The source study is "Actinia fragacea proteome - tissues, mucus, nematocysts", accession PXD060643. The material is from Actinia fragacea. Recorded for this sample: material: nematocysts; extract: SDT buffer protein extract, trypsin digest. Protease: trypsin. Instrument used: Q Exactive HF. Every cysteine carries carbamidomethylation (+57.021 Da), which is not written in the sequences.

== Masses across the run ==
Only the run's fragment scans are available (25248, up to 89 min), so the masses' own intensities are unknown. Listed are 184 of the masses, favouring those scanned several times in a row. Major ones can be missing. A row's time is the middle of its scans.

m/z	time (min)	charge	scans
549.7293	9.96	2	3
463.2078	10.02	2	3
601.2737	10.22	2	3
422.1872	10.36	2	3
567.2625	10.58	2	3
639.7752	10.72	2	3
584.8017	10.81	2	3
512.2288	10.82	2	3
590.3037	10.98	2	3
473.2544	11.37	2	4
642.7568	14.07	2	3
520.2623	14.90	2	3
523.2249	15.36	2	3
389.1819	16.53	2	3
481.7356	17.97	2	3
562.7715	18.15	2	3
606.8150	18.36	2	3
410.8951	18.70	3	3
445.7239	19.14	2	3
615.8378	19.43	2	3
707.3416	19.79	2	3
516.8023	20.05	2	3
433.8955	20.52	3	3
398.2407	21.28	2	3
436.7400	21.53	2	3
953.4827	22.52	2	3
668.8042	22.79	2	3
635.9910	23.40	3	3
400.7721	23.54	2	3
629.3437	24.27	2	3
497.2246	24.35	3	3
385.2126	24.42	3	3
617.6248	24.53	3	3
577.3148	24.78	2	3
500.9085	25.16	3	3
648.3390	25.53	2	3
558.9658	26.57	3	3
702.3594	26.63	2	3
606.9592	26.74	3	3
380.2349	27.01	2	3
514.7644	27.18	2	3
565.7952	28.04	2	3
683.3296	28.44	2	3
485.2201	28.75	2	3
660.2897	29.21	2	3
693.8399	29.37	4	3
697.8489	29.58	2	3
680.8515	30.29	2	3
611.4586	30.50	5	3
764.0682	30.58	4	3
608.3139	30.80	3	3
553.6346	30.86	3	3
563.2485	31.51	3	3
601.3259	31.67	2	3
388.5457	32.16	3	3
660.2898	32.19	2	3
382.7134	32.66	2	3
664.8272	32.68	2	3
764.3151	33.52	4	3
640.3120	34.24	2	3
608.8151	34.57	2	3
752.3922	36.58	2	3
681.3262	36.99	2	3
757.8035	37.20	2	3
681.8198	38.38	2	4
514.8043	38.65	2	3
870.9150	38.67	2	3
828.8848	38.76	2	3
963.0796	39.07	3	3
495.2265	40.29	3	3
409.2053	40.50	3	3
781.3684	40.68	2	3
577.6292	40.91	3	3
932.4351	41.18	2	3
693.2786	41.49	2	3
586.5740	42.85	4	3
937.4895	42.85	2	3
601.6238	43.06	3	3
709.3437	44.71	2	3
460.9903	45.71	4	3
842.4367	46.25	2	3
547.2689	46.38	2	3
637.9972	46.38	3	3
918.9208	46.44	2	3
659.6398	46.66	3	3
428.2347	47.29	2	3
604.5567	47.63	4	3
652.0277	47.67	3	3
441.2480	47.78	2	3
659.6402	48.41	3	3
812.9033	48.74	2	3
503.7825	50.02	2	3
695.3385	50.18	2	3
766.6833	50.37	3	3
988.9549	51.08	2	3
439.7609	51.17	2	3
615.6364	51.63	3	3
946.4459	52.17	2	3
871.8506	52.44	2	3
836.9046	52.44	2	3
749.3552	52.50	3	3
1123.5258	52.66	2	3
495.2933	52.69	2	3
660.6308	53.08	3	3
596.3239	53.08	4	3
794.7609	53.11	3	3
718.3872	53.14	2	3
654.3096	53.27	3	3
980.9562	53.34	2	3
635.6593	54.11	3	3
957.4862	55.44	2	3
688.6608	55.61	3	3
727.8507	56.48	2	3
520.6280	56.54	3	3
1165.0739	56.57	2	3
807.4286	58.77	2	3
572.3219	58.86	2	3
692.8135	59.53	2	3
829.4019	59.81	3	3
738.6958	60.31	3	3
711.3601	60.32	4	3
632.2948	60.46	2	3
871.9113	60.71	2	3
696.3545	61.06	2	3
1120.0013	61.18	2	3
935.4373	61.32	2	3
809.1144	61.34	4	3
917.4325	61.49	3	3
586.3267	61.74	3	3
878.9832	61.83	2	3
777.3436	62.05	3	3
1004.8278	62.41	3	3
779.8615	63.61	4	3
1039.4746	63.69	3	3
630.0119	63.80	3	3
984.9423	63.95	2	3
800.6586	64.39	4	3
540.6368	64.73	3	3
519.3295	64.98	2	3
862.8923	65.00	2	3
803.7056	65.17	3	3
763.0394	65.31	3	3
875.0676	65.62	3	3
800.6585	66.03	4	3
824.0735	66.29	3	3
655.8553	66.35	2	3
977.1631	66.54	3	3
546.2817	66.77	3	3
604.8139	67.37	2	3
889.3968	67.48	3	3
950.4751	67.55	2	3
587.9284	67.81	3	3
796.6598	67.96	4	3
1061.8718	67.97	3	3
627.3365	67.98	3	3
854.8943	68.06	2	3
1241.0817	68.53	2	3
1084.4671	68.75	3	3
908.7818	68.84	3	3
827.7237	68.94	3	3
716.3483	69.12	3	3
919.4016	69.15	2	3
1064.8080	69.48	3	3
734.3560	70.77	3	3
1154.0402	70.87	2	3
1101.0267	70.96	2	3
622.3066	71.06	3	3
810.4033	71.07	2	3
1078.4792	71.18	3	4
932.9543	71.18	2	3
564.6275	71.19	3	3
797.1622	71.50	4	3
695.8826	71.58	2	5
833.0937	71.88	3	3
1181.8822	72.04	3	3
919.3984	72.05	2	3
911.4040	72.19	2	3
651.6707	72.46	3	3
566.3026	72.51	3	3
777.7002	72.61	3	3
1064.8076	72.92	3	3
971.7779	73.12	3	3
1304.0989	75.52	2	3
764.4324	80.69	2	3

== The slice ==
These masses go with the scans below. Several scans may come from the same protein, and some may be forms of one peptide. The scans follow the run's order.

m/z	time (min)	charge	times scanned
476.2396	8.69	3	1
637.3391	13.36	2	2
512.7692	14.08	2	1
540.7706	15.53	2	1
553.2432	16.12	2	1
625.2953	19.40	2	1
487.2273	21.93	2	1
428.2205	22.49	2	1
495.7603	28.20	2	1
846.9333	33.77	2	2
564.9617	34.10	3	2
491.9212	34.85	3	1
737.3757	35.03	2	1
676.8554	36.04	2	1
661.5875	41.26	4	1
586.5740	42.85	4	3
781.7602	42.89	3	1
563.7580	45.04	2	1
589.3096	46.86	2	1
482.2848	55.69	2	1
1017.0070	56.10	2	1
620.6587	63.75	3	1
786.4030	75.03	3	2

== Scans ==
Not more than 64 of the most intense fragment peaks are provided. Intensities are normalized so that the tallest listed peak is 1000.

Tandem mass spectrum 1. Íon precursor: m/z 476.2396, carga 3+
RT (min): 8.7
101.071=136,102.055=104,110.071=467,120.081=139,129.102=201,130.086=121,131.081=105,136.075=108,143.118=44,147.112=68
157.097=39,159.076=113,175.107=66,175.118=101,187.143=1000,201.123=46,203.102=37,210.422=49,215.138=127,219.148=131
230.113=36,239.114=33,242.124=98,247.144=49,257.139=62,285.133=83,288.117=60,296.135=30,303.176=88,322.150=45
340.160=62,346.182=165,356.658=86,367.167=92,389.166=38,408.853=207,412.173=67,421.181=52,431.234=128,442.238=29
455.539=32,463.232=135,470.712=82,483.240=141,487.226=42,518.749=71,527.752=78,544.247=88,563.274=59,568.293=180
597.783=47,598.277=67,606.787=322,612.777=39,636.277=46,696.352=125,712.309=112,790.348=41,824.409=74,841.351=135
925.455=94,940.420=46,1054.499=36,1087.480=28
Annotation: 175.118 is y1 +R, 303.176 is y2 +Q, 431.234 is y3 +Q, 568.293 is y4 +H, 696.352 is y5 +Q, 824.409 is y6 +Q, 925.455 is y7 +T, 463.232 is y7(2+), 1054.499 is y8 +E, 527.752 is y8(2+), 563.274 is y9(2+) +A, 606.787 is y10(2+) +S, 215.138 is b2 +TL, 518.749 is y8-18(2+), 597.783 is y10-18(2+), 598.277 is y10-17(2+), 187.143 is a2, 131.081 is int(SA-28), 159.076 is int(SA), 201.123 is int(LS), 230.113 is int(TQ), 288.117 is int(SAE), 389.166 is int(SAET), 101.071 is immonium Q, 102.055 is immonium E, 110.071 is immonium H
Peptide: TLSAETQQHQQR (very high)
Likely interfering peptide: TTHFVEGGDHGNR, 3+, precursor 476.22. Ions: 203.102 is b2, 340.160 is b3, 346.182 is y3, 483.240 is y4, 487.226 is b4, 712.309 is y7, 841.351 is y8, 940.420 is y9, 1087.480 is y10

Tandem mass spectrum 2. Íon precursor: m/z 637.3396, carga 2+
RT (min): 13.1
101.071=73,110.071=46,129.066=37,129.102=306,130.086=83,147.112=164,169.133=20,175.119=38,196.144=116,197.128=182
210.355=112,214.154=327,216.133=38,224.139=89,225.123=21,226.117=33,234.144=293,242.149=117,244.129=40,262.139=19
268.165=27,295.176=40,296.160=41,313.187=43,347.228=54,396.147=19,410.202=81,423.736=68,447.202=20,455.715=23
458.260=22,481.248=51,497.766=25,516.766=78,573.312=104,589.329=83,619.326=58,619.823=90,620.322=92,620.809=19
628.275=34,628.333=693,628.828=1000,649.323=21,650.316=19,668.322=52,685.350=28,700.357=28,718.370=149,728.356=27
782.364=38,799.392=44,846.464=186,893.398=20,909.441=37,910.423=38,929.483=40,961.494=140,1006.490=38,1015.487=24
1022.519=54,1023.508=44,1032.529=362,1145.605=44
Annotation: 147.112 is y1 +K, 234.144 is y2 +S, 347.228 is y3 +L, 589.329 is y5 +NQ, 718.370 is y6 +E, 846.464 is y7 +K, 423.736 is y7(2+), 961.494 is y8 +D, 481.248 is y8(2+), 1032.529 is y9 +A, 516.766 is y9(2+), 1145.605 is y10 +L, 573.312 is y10(2+), 242.149 is b2 +QL, 313.187 is b3 +A, 685.350 is b6 +DKE, 799.392 is b7 +N, 129.102 is y1-18, 130.086 is y1-17, 216.133 is y2-18, 458.260 is y4-17, 700.357 is y6-18, 224.139 is b2-18, 225.123 is b2-17, 295.176 is b3-18, 296.160 is b3-17, 410.202 is b4-18, 668.322 is b6-17, 782.364 is b7-17, 909.441 is b8-18, 910.423 is b8-17, 455.715 is b8-17(2+), 1022.519 is b9-18, 1023.508 is b9-17, 101.071 is a1, 214.154 is a2, 628.333 is precursor-18(2+), 628.828 is precursor-17(2+), 244.129 is int(DK)
Peptide: QLADKENQLSK (very high)

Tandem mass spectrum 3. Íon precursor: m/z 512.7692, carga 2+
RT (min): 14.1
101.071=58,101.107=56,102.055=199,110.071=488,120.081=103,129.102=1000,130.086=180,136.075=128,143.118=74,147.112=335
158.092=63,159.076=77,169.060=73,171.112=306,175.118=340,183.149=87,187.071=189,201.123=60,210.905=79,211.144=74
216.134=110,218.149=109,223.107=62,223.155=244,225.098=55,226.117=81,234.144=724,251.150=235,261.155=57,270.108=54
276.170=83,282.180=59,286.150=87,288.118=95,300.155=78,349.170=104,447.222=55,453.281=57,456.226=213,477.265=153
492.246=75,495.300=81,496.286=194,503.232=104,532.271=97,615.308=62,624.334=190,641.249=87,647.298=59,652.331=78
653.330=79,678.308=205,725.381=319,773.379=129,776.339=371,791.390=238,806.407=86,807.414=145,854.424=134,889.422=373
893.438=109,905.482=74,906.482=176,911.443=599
Annotation: 147.112 is y1 +K, 234.144 is y2 +S, 349.170 is y3 +D, 477.265 is y4 +K, 624.334 is y5 +F, 725.381 is y6 +T, 854.424 is y7 +E, 911.443 is y8 +G, 456.226 is y8(2+), 171.112 is b2 +LG, 300.155 is b3 +E, 791.390 is b7, 129.102 is y1-18, 130.086 is y1-17, 216.134 is y2-18, 893.438 is y8-18, 447.222 is y8-18(2+), 773.379 is b7-18, 143.118 is a2, 270.108 is int(GET-18), 288.118 is int(GET), 492.246 is int(TFKD), 101.107 is immonium K, 102.055 is immonium E, 120.081 is immonium F
Peptide: LGETFKDSK (very high)
Likely interfering peptide: HLEDEVER, 2+, precursor 513.75. Ions: 175.118 is y1, 251.150 is b2, 532.271 is y4, 647.298 is y5, 776.339 is y6, 889.422 is y7

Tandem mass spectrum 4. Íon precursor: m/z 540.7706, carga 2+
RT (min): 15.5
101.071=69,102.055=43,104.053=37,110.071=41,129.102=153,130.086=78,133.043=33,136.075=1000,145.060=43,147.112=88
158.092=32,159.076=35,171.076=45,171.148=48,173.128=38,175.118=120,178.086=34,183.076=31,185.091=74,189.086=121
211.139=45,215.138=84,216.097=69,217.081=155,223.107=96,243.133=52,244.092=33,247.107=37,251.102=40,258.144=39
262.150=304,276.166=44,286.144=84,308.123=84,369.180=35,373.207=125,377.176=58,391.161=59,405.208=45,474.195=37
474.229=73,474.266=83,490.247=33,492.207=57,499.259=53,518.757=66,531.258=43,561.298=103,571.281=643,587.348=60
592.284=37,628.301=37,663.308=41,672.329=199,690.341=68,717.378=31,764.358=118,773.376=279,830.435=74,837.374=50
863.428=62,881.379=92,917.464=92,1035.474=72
Annotation: 147.112 is y1 +K, 474.266 is y4 +AQQ, 587.348 is y5 +L, 830.435 is y7 +DQ, 917.464 is y8 +S, 251.102 is b2 +YS, 129.102 is y1-18, 130.086 is y1-17, 258.144 is y2-17, 223.107 is a2, 101.071 is immonium Q, 136.075 is immonium Y
Peptide: YSDQLAQQK (high)
Likely interfering peptide: SGYTTPPDSR, 2+, precursor 540.75. Ions: 145.060 is b2, 175.118 is y1, 262.150 is y2, 308.123 is b3, 377.176 is y3, 474.229 is y4, 571.281 is y5, 672.329 is y6, 773.376 is y7

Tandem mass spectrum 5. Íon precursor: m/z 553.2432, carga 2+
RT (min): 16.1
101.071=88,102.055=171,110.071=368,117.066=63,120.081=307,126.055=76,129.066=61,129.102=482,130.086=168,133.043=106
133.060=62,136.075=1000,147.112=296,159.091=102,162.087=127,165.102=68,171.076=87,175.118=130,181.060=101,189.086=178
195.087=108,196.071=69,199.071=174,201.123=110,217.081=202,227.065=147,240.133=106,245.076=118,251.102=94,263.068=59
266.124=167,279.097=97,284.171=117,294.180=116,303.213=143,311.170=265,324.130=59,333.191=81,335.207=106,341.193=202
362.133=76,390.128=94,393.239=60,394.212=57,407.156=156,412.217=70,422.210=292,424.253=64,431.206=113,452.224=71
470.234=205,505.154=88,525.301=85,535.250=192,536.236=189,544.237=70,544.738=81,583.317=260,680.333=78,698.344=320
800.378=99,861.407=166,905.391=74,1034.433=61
Annotation: 147.112 is y1 +K, 284.171 is y2 +H, 341.193 is y3 +G, 470.234 is y4 +E, 583.317 is y5 +L, 698.344 is y6 +D, 861.407 is y7 +Y, 431.206 is y7(2+), 245.076 is b2 +ED, 129.102 is y1-18, 130.086 is y1-17, 452.224 is y4-18, 680.333 is y6-18, 227.065 is b2-18, 390.128 is b3-18, 505.154 is b4-18, 102.055 is a1, 217.081 is a2, 544.237 is precursor-18(2+), 195.087 is int(GH), 251.102 is int(DY-28), 279.097 is int(DY), 324.130 is int(EGH), 110.071 is immonium H, 136.075 is immonium Y, 544.738 is precursor-18(2+) isotope
Peptide: EDYDLEGHK (very high)

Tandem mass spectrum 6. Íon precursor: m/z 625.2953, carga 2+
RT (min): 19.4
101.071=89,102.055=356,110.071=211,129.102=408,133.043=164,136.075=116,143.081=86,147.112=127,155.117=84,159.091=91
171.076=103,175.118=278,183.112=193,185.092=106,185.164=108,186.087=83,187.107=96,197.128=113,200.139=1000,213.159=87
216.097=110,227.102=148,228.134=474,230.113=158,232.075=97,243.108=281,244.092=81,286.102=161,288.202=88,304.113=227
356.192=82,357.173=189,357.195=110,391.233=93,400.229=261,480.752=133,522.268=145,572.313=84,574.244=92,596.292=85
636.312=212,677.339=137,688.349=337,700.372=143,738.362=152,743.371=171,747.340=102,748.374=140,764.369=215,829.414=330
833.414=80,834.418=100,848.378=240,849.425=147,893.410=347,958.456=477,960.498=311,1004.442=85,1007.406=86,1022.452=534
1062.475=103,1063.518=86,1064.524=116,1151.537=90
Annotation: 175.118 is y1 +R, 288.202 is y2 +L, 522.268 is y4 +SM(+15.99), 636.312 is y5 +N, 764.369 is y6 +Q, 893.410 is y7 +E, 1022.452 is y8 +E, 228.134 is b2 +NL, 357.173 is b3 +E, 572.313 is y5-64, 700.372 is y6-64, 747.340 is y6-17, 829.414 is y7-64, 958.456 is y8-64, 1004.442 is y8-18, 200.139 is a2, 101.071 is immonium Q, 102.055 is immonium E
Peptide: NLEEQNSM(+15.99)LR (very high)

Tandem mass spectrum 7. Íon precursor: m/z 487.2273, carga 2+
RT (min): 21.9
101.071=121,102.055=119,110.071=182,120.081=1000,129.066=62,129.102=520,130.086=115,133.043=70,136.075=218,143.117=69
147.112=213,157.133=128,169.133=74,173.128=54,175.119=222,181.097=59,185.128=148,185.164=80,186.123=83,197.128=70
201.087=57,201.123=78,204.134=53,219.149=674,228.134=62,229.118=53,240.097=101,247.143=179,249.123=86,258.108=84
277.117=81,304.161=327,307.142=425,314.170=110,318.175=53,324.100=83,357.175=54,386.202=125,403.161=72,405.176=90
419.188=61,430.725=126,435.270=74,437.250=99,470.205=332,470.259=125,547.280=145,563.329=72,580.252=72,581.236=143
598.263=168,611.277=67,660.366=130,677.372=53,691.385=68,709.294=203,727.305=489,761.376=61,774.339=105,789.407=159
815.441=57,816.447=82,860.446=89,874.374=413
Annotation: 147.112 is y1 +K, 307.142 is y2 +C, 470.205 is y3 +Y, 598.263 is y4 +Q, 727.305 is y5 +E, 874.374 is y6 +F, 247.143 is b2 +VF, 129.102 is y1-18, 130.086 is y1-17, 580.252 is y4-18, 581.236 is y4-17, 709.294 is y5-18, 219.149 is a2, 240.097 is int(EQ-18), 249.123 is int(FE-28), 258.108 is int(EQ), 277.117 is int(FE), 324.100 is int(YC), 405.176 is int(FEQ), 101.071 is immonium Q, 102.055 is immonium E, 120.081 is immonium F, 133.043 is immonium C(cam), 136.075 is immonium Y
Peptide: VFEQYCK (very high)

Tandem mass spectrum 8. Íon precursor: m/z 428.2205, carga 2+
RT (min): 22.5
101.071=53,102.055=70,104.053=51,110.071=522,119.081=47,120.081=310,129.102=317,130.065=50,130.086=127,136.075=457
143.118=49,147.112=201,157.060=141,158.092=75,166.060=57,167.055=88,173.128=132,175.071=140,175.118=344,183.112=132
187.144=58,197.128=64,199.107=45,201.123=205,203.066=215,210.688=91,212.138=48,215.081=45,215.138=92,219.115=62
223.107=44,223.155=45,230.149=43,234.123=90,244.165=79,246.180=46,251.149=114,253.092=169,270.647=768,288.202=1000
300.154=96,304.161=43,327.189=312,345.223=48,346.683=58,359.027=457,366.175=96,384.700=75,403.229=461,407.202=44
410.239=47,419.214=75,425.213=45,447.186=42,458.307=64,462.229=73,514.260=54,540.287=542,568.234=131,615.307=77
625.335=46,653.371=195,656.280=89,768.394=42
Annotation: 175.118 is y1 +R, 288.202 is y2 +L, 403.229 is y3 +D, 540.287 is y4 +H, 270.647 is y4(2+), 653.371 is y5 +L, 327.189 is y5(2+), 768.394 is y6 +D, 384.700 is y6(2+), 203.066 is b2 +SD, 568.234 is b5 +LHD, 158.092 is y1-17, 175.071 is a2, 419.214 is precursor-18(2+), 223.155 is int(LH-28), 251.149 is int(LH), 253.092 is int(HD), 366.175 is int(DLH), 110.071 is immonium H
Peptide: SDLHDLR (very high)

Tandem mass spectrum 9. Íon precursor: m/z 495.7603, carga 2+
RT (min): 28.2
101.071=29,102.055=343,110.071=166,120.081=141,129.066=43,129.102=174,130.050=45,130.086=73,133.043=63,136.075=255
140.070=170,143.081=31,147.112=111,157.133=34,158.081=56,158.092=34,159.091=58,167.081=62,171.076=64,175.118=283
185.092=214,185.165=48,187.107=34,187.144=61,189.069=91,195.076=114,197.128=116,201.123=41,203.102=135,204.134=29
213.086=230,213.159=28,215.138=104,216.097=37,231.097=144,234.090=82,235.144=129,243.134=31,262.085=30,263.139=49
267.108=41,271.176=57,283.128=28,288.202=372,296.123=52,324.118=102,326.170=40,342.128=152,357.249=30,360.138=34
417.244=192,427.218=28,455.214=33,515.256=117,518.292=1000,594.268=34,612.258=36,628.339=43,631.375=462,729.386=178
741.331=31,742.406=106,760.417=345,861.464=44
Annotation: 175.118 is y1 +R, 288.202 is y2 +L, 417.244 is y3 +E, 518.292 is y4 +T, 631.375 is y5 +I, 760.417 is y6 +E, 861.464 is y7 +T, 231.097 is b2 +ET, 360.138 is b3 +E, 158.092 is y1-17, 271.176 is y2-17, 742.406 is y6-18, 213.086 is b2-18, 342.128 is b3-18, 455.214 is b4-18, 102.055 is a1, 203.102 is a2, 187.144 is int(IT-28), 197.128 is int(IT-18), 215.138 is int(IT), 243.134 is int(EI)
Peptide: ETEITELR (very high)

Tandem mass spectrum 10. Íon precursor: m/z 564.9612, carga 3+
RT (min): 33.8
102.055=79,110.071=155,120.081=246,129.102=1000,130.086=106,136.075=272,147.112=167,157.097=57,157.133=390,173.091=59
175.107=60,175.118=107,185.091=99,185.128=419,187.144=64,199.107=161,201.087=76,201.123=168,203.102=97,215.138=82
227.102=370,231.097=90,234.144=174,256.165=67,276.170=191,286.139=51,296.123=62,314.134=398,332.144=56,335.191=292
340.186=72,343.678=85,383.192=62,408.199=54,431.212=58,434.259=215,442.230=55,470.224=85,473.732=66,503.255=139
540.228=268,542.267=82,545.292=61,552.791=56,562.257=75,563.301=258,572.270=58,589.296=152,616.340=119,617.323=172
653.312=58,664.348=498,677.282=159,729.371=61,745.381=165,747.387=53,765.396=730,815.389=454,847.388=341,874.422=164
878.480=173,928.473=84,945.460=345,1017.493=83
Annotation: 147.112 is y1 +K, 234.144 is y2 +S, 335.191 is y3 +T, 434.259 is y4 +V, 563.301 is y5 +E, 664.348 is y6 +T, 765.396 is y7 +T, 878.480 is y8 +I, 552.791 is y10(2+) +PE, 276.170 is b2 +FK, 589.296 is b5 +PES, 343.678 is b6(2+) +P, 815.389 is b7 +E, 408.199 is b7(2+), 928.473 is b8 +I, 129.102 is y1-18, 130.086 is y1-17, 545.292 is y5-18, 747.387 is y7-18, 572.270 is b5-17, 296.123 is int(PES-18), 314.134 is int(PES), 332.144 is int(TTE), 340.186 is int(PEI), 431.212 is int(TTEV), 442.230 is int(KPES), 540.228 is int(PESPE), 653.312 is int(PESPEI), 102.055 is immonium E, 120.081 is immonium F
Peptide: FKPESPEITTEVTSK (very high)
Likely interfering peptide: IAVGIDNESGR, 2+, precursor 565.79. Ions: 175.118 is y1, 185.128 is b2, 562.257 is y5, 677.282 is y6, 847.388 is y8, 1017.493 is y10

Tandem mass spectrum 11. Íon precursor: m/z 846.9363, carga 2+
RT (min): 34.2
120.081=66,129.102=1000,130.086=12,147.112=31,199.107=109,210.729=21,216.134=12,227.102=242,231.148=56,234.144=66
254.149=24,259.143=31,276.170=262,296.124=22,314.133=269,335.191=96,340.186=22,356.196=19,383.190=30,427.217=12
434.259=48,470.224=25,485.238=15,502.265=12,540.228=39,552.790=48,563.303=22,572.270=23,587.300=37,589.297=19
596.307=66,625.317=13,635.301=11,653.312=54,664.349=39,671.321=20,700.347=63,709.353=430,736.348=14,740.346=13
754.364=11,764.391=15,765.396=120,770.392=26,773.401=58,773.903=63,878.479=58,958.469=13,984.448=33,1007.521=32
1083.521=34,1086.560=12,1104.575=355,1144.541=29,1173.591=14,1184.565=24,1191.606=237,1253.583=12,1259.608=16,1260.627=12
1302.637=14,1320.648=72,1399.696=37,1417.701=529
Same neutral mass as scan 10, in a different charge state and at about the same time. The peaks in common include scan 10's y2, y3, y4, y5, y6, y7, y8 and y10(2+).
Annotation: 147.112 is y1 +K, 234.144 is y2 +S, 335.191 is y3 +T, 434.259 is y4 +V, 563.303 is y5 +E, 664.349 is y6 +T, 765.396 is y7 +T, 878.479 is y8 +I, 1007.521 is y9 +E, 1104.575 is y10 +P, 552.790 is y10(2+), 1191.606 is y11 +S, 596.307 is y11(2+), 1320.648 is y12 +E, 1417.701 is y13 +P, 709.353 is y13(2+), 773.401 is y14(2+) +K, 276.170 is b2 +FK, 502.265 is b4 +PE, 589.297 is b5 +S, 1259.608 is b11, 129.102 is y1-18, 130.086 is y1-17, 216.134 is y2-18, 1086.560 is y10-18, 1173.591 is y11-18, 587.300 is y11-18(2+), 1302.637 is y12-18, 1399.696 is y13-18, 700.347 is y13-18(2+), 764.391 is y14-18(2+), 259.143 is b2-17, 356.196 is b3-17, 485.238 is b4-17, 572.270 is b5-17, 199.107 is int(PE-28), 227.102 is int(PE), 296.124 is int(PES-18), 314.133 is int(PES), 340.186 is int(PEI), 427.217 is int(SPEI), 540.228 is int(PESPE), 653.312 is int(PESPEI), 671.321 is int(PEITTE), 120.081 is immonium F, 773.903 is y14(2+) isotope
Peptide: FKPESPEITTEVTSK (very high)

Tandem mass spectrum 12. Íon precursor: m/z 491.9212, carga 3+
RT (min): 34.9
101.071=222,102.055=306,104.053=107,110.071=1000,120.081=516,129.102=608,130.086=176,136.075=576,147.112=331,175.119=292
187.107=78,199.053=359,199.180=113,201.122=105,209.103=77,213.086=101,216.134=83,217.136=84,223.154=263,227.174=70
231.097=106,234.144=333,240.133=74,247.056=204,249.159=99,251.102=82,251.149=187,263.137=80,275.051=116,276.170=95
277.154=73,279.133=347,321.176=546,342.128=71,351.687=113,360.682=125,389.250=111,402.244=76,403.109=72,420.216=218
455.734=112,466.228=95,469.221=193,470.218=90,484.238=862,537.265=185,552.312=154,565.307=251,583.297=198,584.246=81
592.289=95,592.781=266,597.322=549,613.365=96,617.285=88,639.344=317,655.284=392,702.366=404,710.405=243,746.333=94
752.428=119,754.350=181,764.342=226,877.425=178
Annotation: 147.112 is y1 +K, 234.144 is y2 +S, 321.176 is y3 +S, 484.238 is y4 +Y, 597.322 is y5 +L, 710.405 is y6 +L, 276.170 is b2 +FK, 764.342 is b6, 877.425 is b7 +L, 129.102 is y1-18, 130.086 is y1-17, 216.134 is y2-18, 466.228 is y4-18, 617.285 is b5-18, 746.333 is b6-18, 102.055 is immonium E, 120.081 is immonium F, 136.075 is immonium Y
Peptide: FKEETELLYSSK (very high)

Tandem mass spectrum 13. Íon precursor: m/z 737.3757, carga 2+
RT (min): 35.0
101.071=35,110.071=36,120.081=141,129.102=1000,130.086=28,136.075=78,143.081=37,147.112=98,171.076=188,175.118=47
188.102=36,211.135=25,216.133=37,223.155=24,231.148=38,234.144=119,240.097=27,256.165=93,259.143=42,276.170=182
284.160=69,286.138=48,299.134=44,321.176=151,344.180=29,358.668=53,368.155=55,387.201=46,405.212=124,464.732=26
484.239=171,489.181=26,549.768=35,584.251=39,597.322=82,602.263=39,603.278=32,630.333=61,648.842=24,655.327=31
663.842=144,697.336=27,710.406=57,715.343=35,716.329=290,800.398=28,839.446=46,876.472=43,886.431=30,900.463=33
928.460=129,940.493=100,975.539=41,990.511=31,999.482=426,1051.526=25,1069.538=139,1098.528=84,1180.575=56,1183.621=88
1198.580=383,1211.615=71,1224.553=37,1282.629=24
Same neutral mass as scan 12, in a different charge state and at about the same time. The peaks in common include that scan's b2, y1, y2, y3, y4, y5 and y6.
Annotation: 147.112 is y1 +K, 234.144 is y2 +S, 321.176 is y3 +S, 484.239 is y4 +Y, 597.322 is y5 +L, 710.406 is y6 +L, 839.446 is y7 +E, 940.493 is y8 +T, 1069.538 is y9 +E, 1198.580 is y10 +E, 663.842 is y11(2+) +K, 276.170 is b2 +FK, 405.212 is b3 +E, 990.511 is b8, 129.102 is y1-18, 130.086 is y1-17, 216.133 is y2-18, 1051.526 is y9-18, 1180.575 is y10-18, 259.143 is b2-17, 387.201 is b3-18, 344.180 is int(TEL), 489.181 is int(EETE), 120.081 is immonium F, 136.075 is immonium Y
Peptide: FKEETELLYSSK (very high)

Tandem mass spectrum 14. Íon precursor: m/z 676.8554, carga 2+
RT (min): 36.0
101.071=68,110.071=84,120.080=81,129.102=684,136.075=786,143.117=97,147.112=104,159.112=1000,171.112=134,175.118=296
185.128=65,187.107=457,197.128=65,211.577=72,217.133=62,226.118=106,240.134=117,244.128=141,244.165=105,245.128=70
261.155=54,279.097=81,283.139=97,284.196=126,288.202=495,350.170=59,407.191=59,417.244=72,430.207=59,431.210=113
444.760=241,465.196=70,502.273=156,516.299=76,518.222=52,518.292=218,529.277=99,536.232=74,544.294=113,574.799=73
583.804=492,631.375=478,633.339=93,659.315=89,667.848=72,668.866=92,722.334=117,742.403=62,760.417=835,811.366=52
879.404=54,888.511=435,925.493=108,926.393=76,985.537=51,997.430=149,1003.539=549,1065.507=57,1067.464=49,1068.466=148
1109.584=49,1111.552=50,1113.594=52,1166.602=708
Annotation: 175.118 is y1 +R, 288.202 is y2 +I, 417.244 is y3 +E, 518.292 is y4 +T, 631.375 is y5 +L, 760.417 is y6 +E, 888.511 is y7 +K, 444.760 is y7(2+), 1003.539 is y8 +D, 502.273 is y8(2+), 1166.602 is y9 +Y, 583.804 is y9(2+), 633.339 is y10(2+) +V, 187.107 is b2 +SV, 350.170 is b3 +Y, 465.196 is b4 +D, 722.334 is b6 +KE, 1065.507 is b9 +LTE, 742.403 is y6-18, 985.537 is y8-18, 574.799 is y9-18(2+), 159.112 is a2, 667.848 is precursor-18(2+), 244.128 is int(DK), 279.097 is int(YD), 407.191 is int(YDK), 536.232 is int(YDKE), 136.075 is immonium Y
Peptide: SVYDKELTEIR (very high)

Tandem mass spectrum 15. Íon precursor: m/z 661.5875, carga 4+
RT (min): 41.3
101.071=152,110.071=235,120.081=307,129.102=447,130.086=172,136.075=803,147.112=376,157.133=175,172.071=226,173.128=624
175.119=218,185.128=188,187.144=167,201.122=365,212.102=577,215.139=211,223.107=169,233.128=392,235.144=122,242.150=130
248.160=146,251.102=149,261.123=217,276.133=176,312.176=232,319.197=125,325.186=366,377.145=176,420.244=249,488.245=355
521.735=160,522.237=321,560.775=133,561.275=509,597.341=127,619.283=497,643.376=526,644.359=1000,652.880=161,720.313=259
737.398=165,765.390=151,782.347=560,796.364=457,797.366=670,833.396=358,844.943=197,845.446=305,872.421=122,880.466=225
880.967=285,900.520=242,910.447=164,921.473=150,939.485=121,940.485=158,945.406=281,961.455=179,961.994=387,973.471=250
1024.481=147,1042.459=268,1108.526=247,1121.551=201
Annotation: 147.112 is y1 +K, 900.520 is y8, 737.398 is y14(2+), 844.943 is y16(2+) +SQ, 880.466 is y17(2+) +A, 961.994 is y18(2+) +Y, 172.071 is b2 +GN, 872.421 is b17(2+), 129.102 is y1-18, 130.086 is y1-17, 1024.481 is b10-18, 101.071 is immonium Q, 110.071 is immonium H, 120.081 is immonium F, 136.075 is immonium Y, 845.446 is y16(2+) isotope, 880.967 is y17(2+) isotope
Peptide: GNSYVTVYASQGGGHHKPPAELVFK (high)

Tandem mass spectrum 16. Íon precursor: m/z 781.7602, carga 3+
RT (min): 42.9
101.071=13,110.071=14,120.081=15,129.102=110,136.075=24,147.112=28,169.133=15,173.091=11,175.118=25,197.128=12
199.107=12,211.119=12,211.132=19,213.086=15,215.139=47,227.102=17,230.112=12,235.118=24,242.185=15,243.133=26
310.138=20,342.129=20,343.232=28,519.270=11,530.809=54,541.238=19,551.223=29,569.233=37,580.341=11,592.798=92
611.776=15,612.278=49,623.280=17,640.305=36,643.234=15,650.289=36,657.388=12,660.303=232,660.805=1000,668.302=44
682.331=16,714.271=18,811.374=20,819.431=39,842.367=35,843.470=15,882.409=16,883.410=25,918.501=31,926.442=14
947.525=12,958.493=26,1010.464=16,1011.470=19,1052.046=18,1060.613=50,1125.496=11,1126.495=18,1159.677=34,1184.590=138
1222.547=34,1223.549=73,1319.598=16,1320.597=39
Annotation: 147.112 is y1 +K, 343.232 is y3 +PV, 657.388 is y6 +DAK, 843.470 is y7 +W, 958.493 is y8 +D, 1184.590 is y10 +PE, 592.798 is y10(2+), 242.185 is b2 +LK, 1060.613 is b9, 530.809 is b9(2+), 1159.677 is b10 +V, 580.341 is b10(2+), 129.102 is y1-18, 101.071 is immonium Q, 110.071 is immonium H
Peptide: LKPHLLTQEVPEDWDAKPVK (high)
Likely interfering peptide: ELPPDQAEYCIAR, 2+, precursor 781.37. Ions: 175.118 is y1, 243.133 is b2, 519.270 is y4, 682.331 is y5, 811.374 is y6, 882.409 is y7, 1010.464 is y8, 1125.496 is y9, 1222.547 is y10, 1319.598 is y11

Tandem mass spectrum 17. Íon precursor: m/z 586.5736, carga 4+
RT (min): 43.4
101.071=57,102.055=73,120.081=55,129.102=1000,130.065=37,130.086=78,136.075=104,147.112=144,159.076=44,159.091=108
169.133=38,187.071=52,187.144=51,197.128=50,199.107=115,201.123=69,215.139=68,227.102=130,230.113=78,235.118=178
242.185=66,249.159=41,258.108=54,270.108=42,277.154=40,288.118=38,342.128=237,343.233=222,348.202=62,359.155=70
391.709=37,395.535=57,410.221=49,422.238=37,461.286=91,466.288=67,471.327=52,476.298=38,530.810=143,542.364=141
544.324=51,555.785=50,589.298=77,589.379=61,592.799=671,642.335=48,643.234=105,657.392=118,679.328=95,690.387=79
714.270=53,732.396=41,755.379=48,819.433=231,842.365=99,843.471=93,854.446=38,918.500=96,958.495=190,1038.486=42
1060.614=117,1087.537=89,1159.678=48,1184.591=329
The same neutral mass as scan 16, at another charge and at about the same time. The peaks in common include that scan's b10, y1, y3, y6, y7, y8, y10 and y10(2+).
Annotation: 147.112 is y1 +K, 343.233 is y3 +PV, 471.327 is y4 +K, 542.364 is y5 +A, 657.392 is y6 +D, 843.471 is y7 +W, 422.238 is y7(2+), 958.495 is y8 +D, 1087.537 is y9 +E, 1184.591 is y10 +P, 592.799 is y10(2+), 395.535 is y10(3+), 642.335 is y11(2+) +V, 242.185 is b2 +LK, 476.298 is b4 +PH, 589.379 is b5 +L, 466.288 is b8(2+) +LTQ, 1060.614 is b9 +E, 530.810 is b9(2+), 1159.678 is b10 +V, 129.102 is y1-18, 130.086 is y1-17, 159.076 is int(DA-28), 169.133 is int(VP-28), 187.071 is int(DA), 187.144 is int(LT-28), 197.128 is int(VP), 199.107 is int(PE-28), 215.139 is int(LT), 227.102 is int(PE), 230.113 is int(TQ), 235.118 is int(PH), 258.108 is int(QE), 342.128 is int(PED), 348.202 is int(PHL), 359.155 is int(TQE), 461.286 is int(PHLL), 643.234 is int(PEDWD), 690.387 is int(PHLLTQ), 714.270 is int(PEDWDA), 101.071 is immonium Q, 102.055 is immonium E, 159.091 is immonium W
Peptide: LKPHLLTQEVPEDWDAKPVK (very high)

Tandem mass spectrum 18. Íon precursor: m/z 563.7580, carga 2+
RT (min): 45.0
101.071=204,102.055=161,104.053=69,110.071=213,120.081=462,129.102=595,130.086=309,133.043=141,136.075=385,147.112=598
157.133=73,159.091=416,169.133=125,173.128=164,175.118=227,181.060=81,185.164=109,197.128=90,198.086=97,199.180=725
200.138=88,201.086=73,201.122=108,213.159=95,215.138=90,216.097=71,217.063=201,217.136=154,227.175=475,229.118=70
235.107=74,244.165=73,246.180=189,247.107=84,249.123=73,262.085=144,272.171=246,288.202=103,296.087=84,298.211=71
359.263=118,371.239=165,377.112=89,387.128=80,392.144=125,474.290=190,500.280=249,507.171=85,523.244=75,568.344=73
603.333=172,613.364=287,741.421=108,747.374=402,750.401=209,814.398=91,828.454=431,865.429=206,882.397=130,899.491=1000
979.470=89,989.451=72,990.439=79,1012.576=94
Annotation: -
Peptide: not identified

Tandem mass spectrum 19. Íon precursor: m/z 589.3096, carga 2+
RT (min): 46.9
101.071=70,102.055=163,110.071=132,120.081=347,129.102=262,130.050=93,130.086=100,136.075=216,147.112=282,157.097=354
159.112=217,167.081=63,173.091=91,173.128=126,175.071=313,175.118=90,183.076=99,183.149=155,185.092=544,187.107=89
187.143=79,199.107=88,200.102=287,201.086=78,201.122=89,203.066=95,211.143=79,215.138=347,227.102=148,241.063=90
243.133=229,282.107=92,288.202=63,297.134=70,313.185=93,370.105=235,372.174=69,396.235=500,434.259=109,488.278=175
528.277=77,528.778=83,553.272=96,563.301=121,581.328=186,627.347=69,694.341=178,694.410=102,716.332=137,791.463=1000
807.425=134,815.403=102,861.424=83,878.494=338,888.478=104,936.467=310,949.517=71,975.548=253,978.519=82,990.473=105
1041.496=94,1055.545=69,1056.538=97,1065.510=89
Annotation: -
Peptide: not identified

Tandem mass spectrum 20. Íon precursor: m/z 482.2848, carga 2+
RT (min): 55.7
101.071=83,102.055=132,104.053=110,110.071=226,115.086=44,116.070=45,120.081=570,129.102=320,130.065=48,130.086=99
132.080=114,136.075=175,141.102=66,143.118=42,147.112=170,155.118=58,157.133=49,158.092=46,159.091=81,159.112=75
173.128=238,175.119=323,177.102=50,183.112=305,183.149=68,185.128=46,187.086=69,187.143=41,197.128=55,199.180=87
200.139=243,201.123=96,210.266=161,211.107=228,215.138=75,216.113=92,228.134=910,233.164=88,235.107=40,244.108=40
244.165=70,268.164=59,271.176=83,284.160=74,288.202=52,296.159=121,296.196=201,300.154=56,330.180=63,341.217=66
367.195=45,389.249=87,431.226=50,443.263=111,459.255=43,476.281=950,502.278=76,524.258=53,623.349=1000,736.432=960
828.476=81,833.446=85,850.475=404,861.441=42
Annotation: 175.119 is y1 +R, 288.202 is y2 +I, 389.249 is y3 +T, 476.281 is y4 +S, 623.349 is y5 +F, 736.432 is y6 +L, 850.475 is y7 +N, 228.134 is b2 +LN, 341.217 is b3 +L, 158.092 is y1-17, 271.176 is y2-17, 459.255 is y4-17, 833.446 is y7-17, 211.107 is b2-17, 200.139 is a2, 187.143 is int(TI-28), 197.128 is int(TI-18), 215.138 is int(TI), 235.107 is int(FS), 120.081 is immonium F
Peptide: LNLFSTIR (very high)

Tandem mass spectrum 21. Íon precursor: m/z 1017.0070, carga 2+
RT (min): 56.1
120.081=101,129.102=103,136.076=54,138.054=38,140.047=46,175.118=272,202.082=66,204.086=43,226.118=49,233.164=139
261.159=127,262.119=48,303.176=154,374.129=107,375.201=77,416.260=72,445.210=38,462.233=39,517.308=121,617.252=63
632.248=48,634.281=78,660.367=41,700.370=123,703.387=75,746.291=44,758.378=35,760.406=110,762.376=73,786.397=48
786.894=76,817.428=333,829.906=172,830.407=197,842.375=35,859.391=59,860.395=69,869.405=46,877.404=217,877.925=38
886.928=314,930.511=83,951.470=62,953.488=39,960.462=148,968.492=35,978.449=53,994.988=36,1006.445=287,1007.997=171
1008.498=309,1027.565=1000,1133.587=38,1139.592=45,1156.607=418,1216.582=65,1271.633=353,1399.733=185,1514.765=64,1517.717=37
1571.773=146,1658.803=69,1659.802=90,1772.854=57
Annotation: 175.118 is y1 +R, 303.176 is y2 +Q, 416.260 is y3 +I, 517.308 is y4 +T, 703.387 is y5 +W, 760.406 is y6 +G, 817.428 is y7 +G, 930.511 is y8 +L, 1027.565 is y9 +P, 1156.607 is y10 +E, 1271.633 is y11 +D, 1399.733 is y12 +K, 700.370 is y12(2+), 1514.765 is y13 +D, 1571.773 is y14 +G, 786.397 is y14(2+), 1658.803 is y15 +S, 829.906 is y15(2+), 1772.854 is y16 +N, 886.928 is y16(2+), 960.462 is y17(2+) +F, 261.159 is b2 +LF, 375.201 is b3 +N, 462.233 is b4 +S, 634.281 is b6 +GD, 762.376 is b7 +K, 877.404 is b8 +D, 1006.445 is b9 +E, 1216.582 is b11 +PL, 877.925 is y16-18(2+), 445.210 is b4-17, 617.252 is b6-17, 859.391 is b8-18, 233.164 is a2, 978.449 is a9, 1007.997 is precursor-18(2+), 1008.498 is precursor-17(2+), 202.082 is int(NS), 262.119 is int(FN), 374.129 is int(NSGD), 120.081 is immonium F, 786.894 is y14(2+) isotope, 830.407 is y15(2+) isotope, 1659.802 is y15 isotope
Peptide: LFNSGDKDEPLGGWTIQR (very high)

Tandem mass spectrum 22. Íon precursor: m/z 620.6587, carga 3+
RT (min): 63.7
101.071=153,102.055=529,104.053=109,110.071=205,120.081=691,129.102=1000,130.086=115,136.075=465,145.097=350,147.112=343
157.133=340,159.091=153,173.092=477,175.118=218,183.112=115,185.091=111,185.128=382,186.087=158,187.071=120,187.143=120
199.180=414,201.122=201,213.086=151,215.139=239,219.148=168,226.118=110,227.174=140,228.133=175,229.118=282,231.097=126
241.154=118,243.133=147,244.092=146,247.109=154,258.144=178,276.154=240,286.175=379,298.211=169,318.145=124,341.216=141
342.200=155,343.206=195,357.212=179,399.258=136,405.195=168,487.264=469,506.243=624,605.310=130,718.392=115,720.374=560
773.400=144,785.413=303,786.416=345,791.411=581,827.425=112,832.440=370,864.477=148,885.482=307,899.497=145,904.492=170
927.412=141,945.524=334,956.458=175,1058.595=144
Annotation: 147.112 is y1 +K, 276.154 is y2 +E, 405.195 is y3 +E, 506.243 is y4 +T, 720.374 is y6 +TL, 791.411 is y7 +A, 904.492 is y8 +L, 173.092 is b2 +TA, 286.175 is b3 +L, 399.258 is b4 +I, 827.425 is b9, 956.458 is b10 +E, 129.102 is y1-18, 130.086 is y1-17, 258.144 is y2-18, 773.400 is y7-18, 145.097 is a2, 186.087 is int(AGG), 244.092 is int(GGE), 298.211 is int(ALI), 341.216 is int(LIN), 102.055 is immonium E
Peptide: TALINAGGEELATLTEEK (very high)

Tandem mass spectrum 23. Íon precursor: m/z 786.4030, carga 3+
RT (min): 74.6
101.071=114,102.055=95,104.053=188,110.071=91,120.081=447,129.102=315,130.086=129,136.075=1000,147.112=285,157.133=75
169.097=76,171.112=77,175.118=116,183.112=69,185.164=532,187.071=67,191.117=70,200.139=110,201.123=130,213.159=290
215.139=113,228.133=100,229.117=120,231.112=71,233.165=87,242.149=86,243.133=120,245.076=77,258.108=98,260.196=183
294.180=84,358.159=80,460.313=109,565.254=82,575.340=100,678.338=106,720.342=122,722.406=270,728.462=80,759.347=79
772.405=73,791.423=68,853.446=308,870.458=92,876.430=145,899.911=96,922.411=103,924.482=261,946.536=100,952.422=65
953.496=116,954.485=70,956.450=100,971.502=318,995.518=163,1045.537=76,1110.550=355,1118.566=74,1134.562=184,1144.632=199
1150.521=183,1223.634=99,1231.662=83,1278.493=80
Annotation: 147.112 is y1 +K, 260.196 is y2 +L, 460.313 is y4 +SI, 575.340 is y5 +D, 722.406 is y6 +F, 853.446 is y7 +M, 924.482 is y8 +A, 995.518 is y9 +A, 1110.550 is y10 +D, 1223.634 is y11 +L, 213.159 is b2 +VL, 870.458 is b8, 971.502 is b9 +T, 1134.562 is b10 +Y, 129.102 is y1-18, 130.086 is y1-17, 953.496 is b9-18, 185.164 is a2, 183.112 is int(LS-18), 187.071 is int(DA), 201.123 is int(LS), 229.117 is int(LD), 258.108 is int(DAA), 102.055 is immonium E, 104.053 is immonium M, 120.081 is immonium F, 136.075 is immonium Y
Peptide: VLSDKPTETYLDAAMFDSILK (very high)

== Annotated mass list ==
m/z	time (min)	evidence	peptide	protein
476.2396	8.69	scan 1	TLSAETQQHQQR	ATPase family AAA domain-containing protein 3-like (A0A6P8JDE1)
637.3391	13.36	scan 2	QLADKENQLSK	Lamin-A-like isoform X2 (A0A6P8IXY5)
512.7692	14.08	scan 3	LGETFKDSK	Protein disulfide-isomerase (A0A6P8I2E5)
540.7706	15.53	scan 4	YSDQLAQQK	ATPase family AAA domain-containing protein 3-like (A0A6P8JDE1)
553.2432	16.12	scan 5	EDYDLEGHK	Lamin-A-like isoform X2 (A0A6P8IXY5)
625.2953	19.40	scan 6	NLEEQNSM(+15.99)LR	Lamin-A-like isoform X2 (A0A6P8IXY5)
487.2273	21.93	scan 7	VFEQYCK	Lamin-A-like isoform X2 (A0A6P8IXY5)
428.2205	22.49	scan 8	SDLHDLR	Lamin-A-like isoform X2 (A0A6P8IXY5)
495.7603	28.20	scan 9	ETEITELR	Lamin-A-like isoform X2 (A0A6P8IXY5)
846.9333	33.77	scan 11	FKPESPEITTEVTSK	Protein disulfide-isomerase (A0A6P8I2E5)
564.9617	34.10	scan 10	FKPESPEITTEVTSK	Protein disulfide-isomerase (A0A6P8I2E5)
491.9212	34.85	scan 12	FKEETELLYSSK	Lamin-A-like isoform X2 (A0A6P8IXY5)
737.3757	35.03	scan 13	FKEETELLYSSK	Lamin-A-like isoform X2 (A0A6P8IXY5)
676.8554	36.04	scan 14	SVYDKELTEIR	Lamin-A-like isoform X2 (A0A6P8IXY5)
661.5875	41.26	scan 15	GNSYVTVYASQGGGHHKPPAELVFK	Lamin-A-like isoform X2 (A0A6P8IXY5)
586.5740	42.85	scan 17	LKPHLLTQEVPEDWDAKPVK	Protein disulfide-isomerase (A0A6P8I2E5)
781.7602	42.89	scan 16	LKPHLLTQEVPEDWDAKPVK	Protein disulfide-isomerase (A0A6P8I2E5)
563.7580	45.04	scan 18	unassigned	-
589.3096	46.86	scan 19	unassigned	-
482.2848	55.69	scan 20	LNLFSTIR	ATPase family AAA domain-containing protein 3-like (A0A6P8JDE1)
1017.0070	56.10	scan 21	LFNSGDKDEPLGGWTIQR	Lamin-A-like isoform X2 (A0A6P8IXY5)
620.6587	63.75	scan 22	TALINAGGEELATLTEEK	Lamin-A-like isoform X2 (A0A6P8IXY5)
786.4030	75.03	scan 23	VLSDKPTETYLDAAMFDSILK	Uncharacterized protein LOC116295502 (A0A6P8HV56)

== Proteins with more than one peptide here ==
- Scans 1, 4 and 20: 3 peptides of ATPase family AAA domain-containing protein 3-like (LOC116308275, A0A6P8JDE1, Actinia tenebrosa). These scans cover residues 124-135, 147-155 and 297-304 of its 602 residues.
- Scans 2, 5, 6, 7, 8, 9, 12, 13, 14, 15, 21 and 22: 11 peptides of Lamin-A-like isoform X2 (LOC116306100, A0A6P8IXY5, Actinia tenebrosa). These scans cover residues 56-65, 145-155, 214-224, 258-278, 329-335, 350-357, 454-471, 491-515 and 528-552 of its 573 residues.
- Scans 3, 10, 11, 16 and 17: 3 peptides of Protein disulfide-isomerase (LOC116295368, A0A6P8I2E5, Actinia tenebrosa). These scans cover residues 324-338, 348-367 and 407-415 of its 517 residues.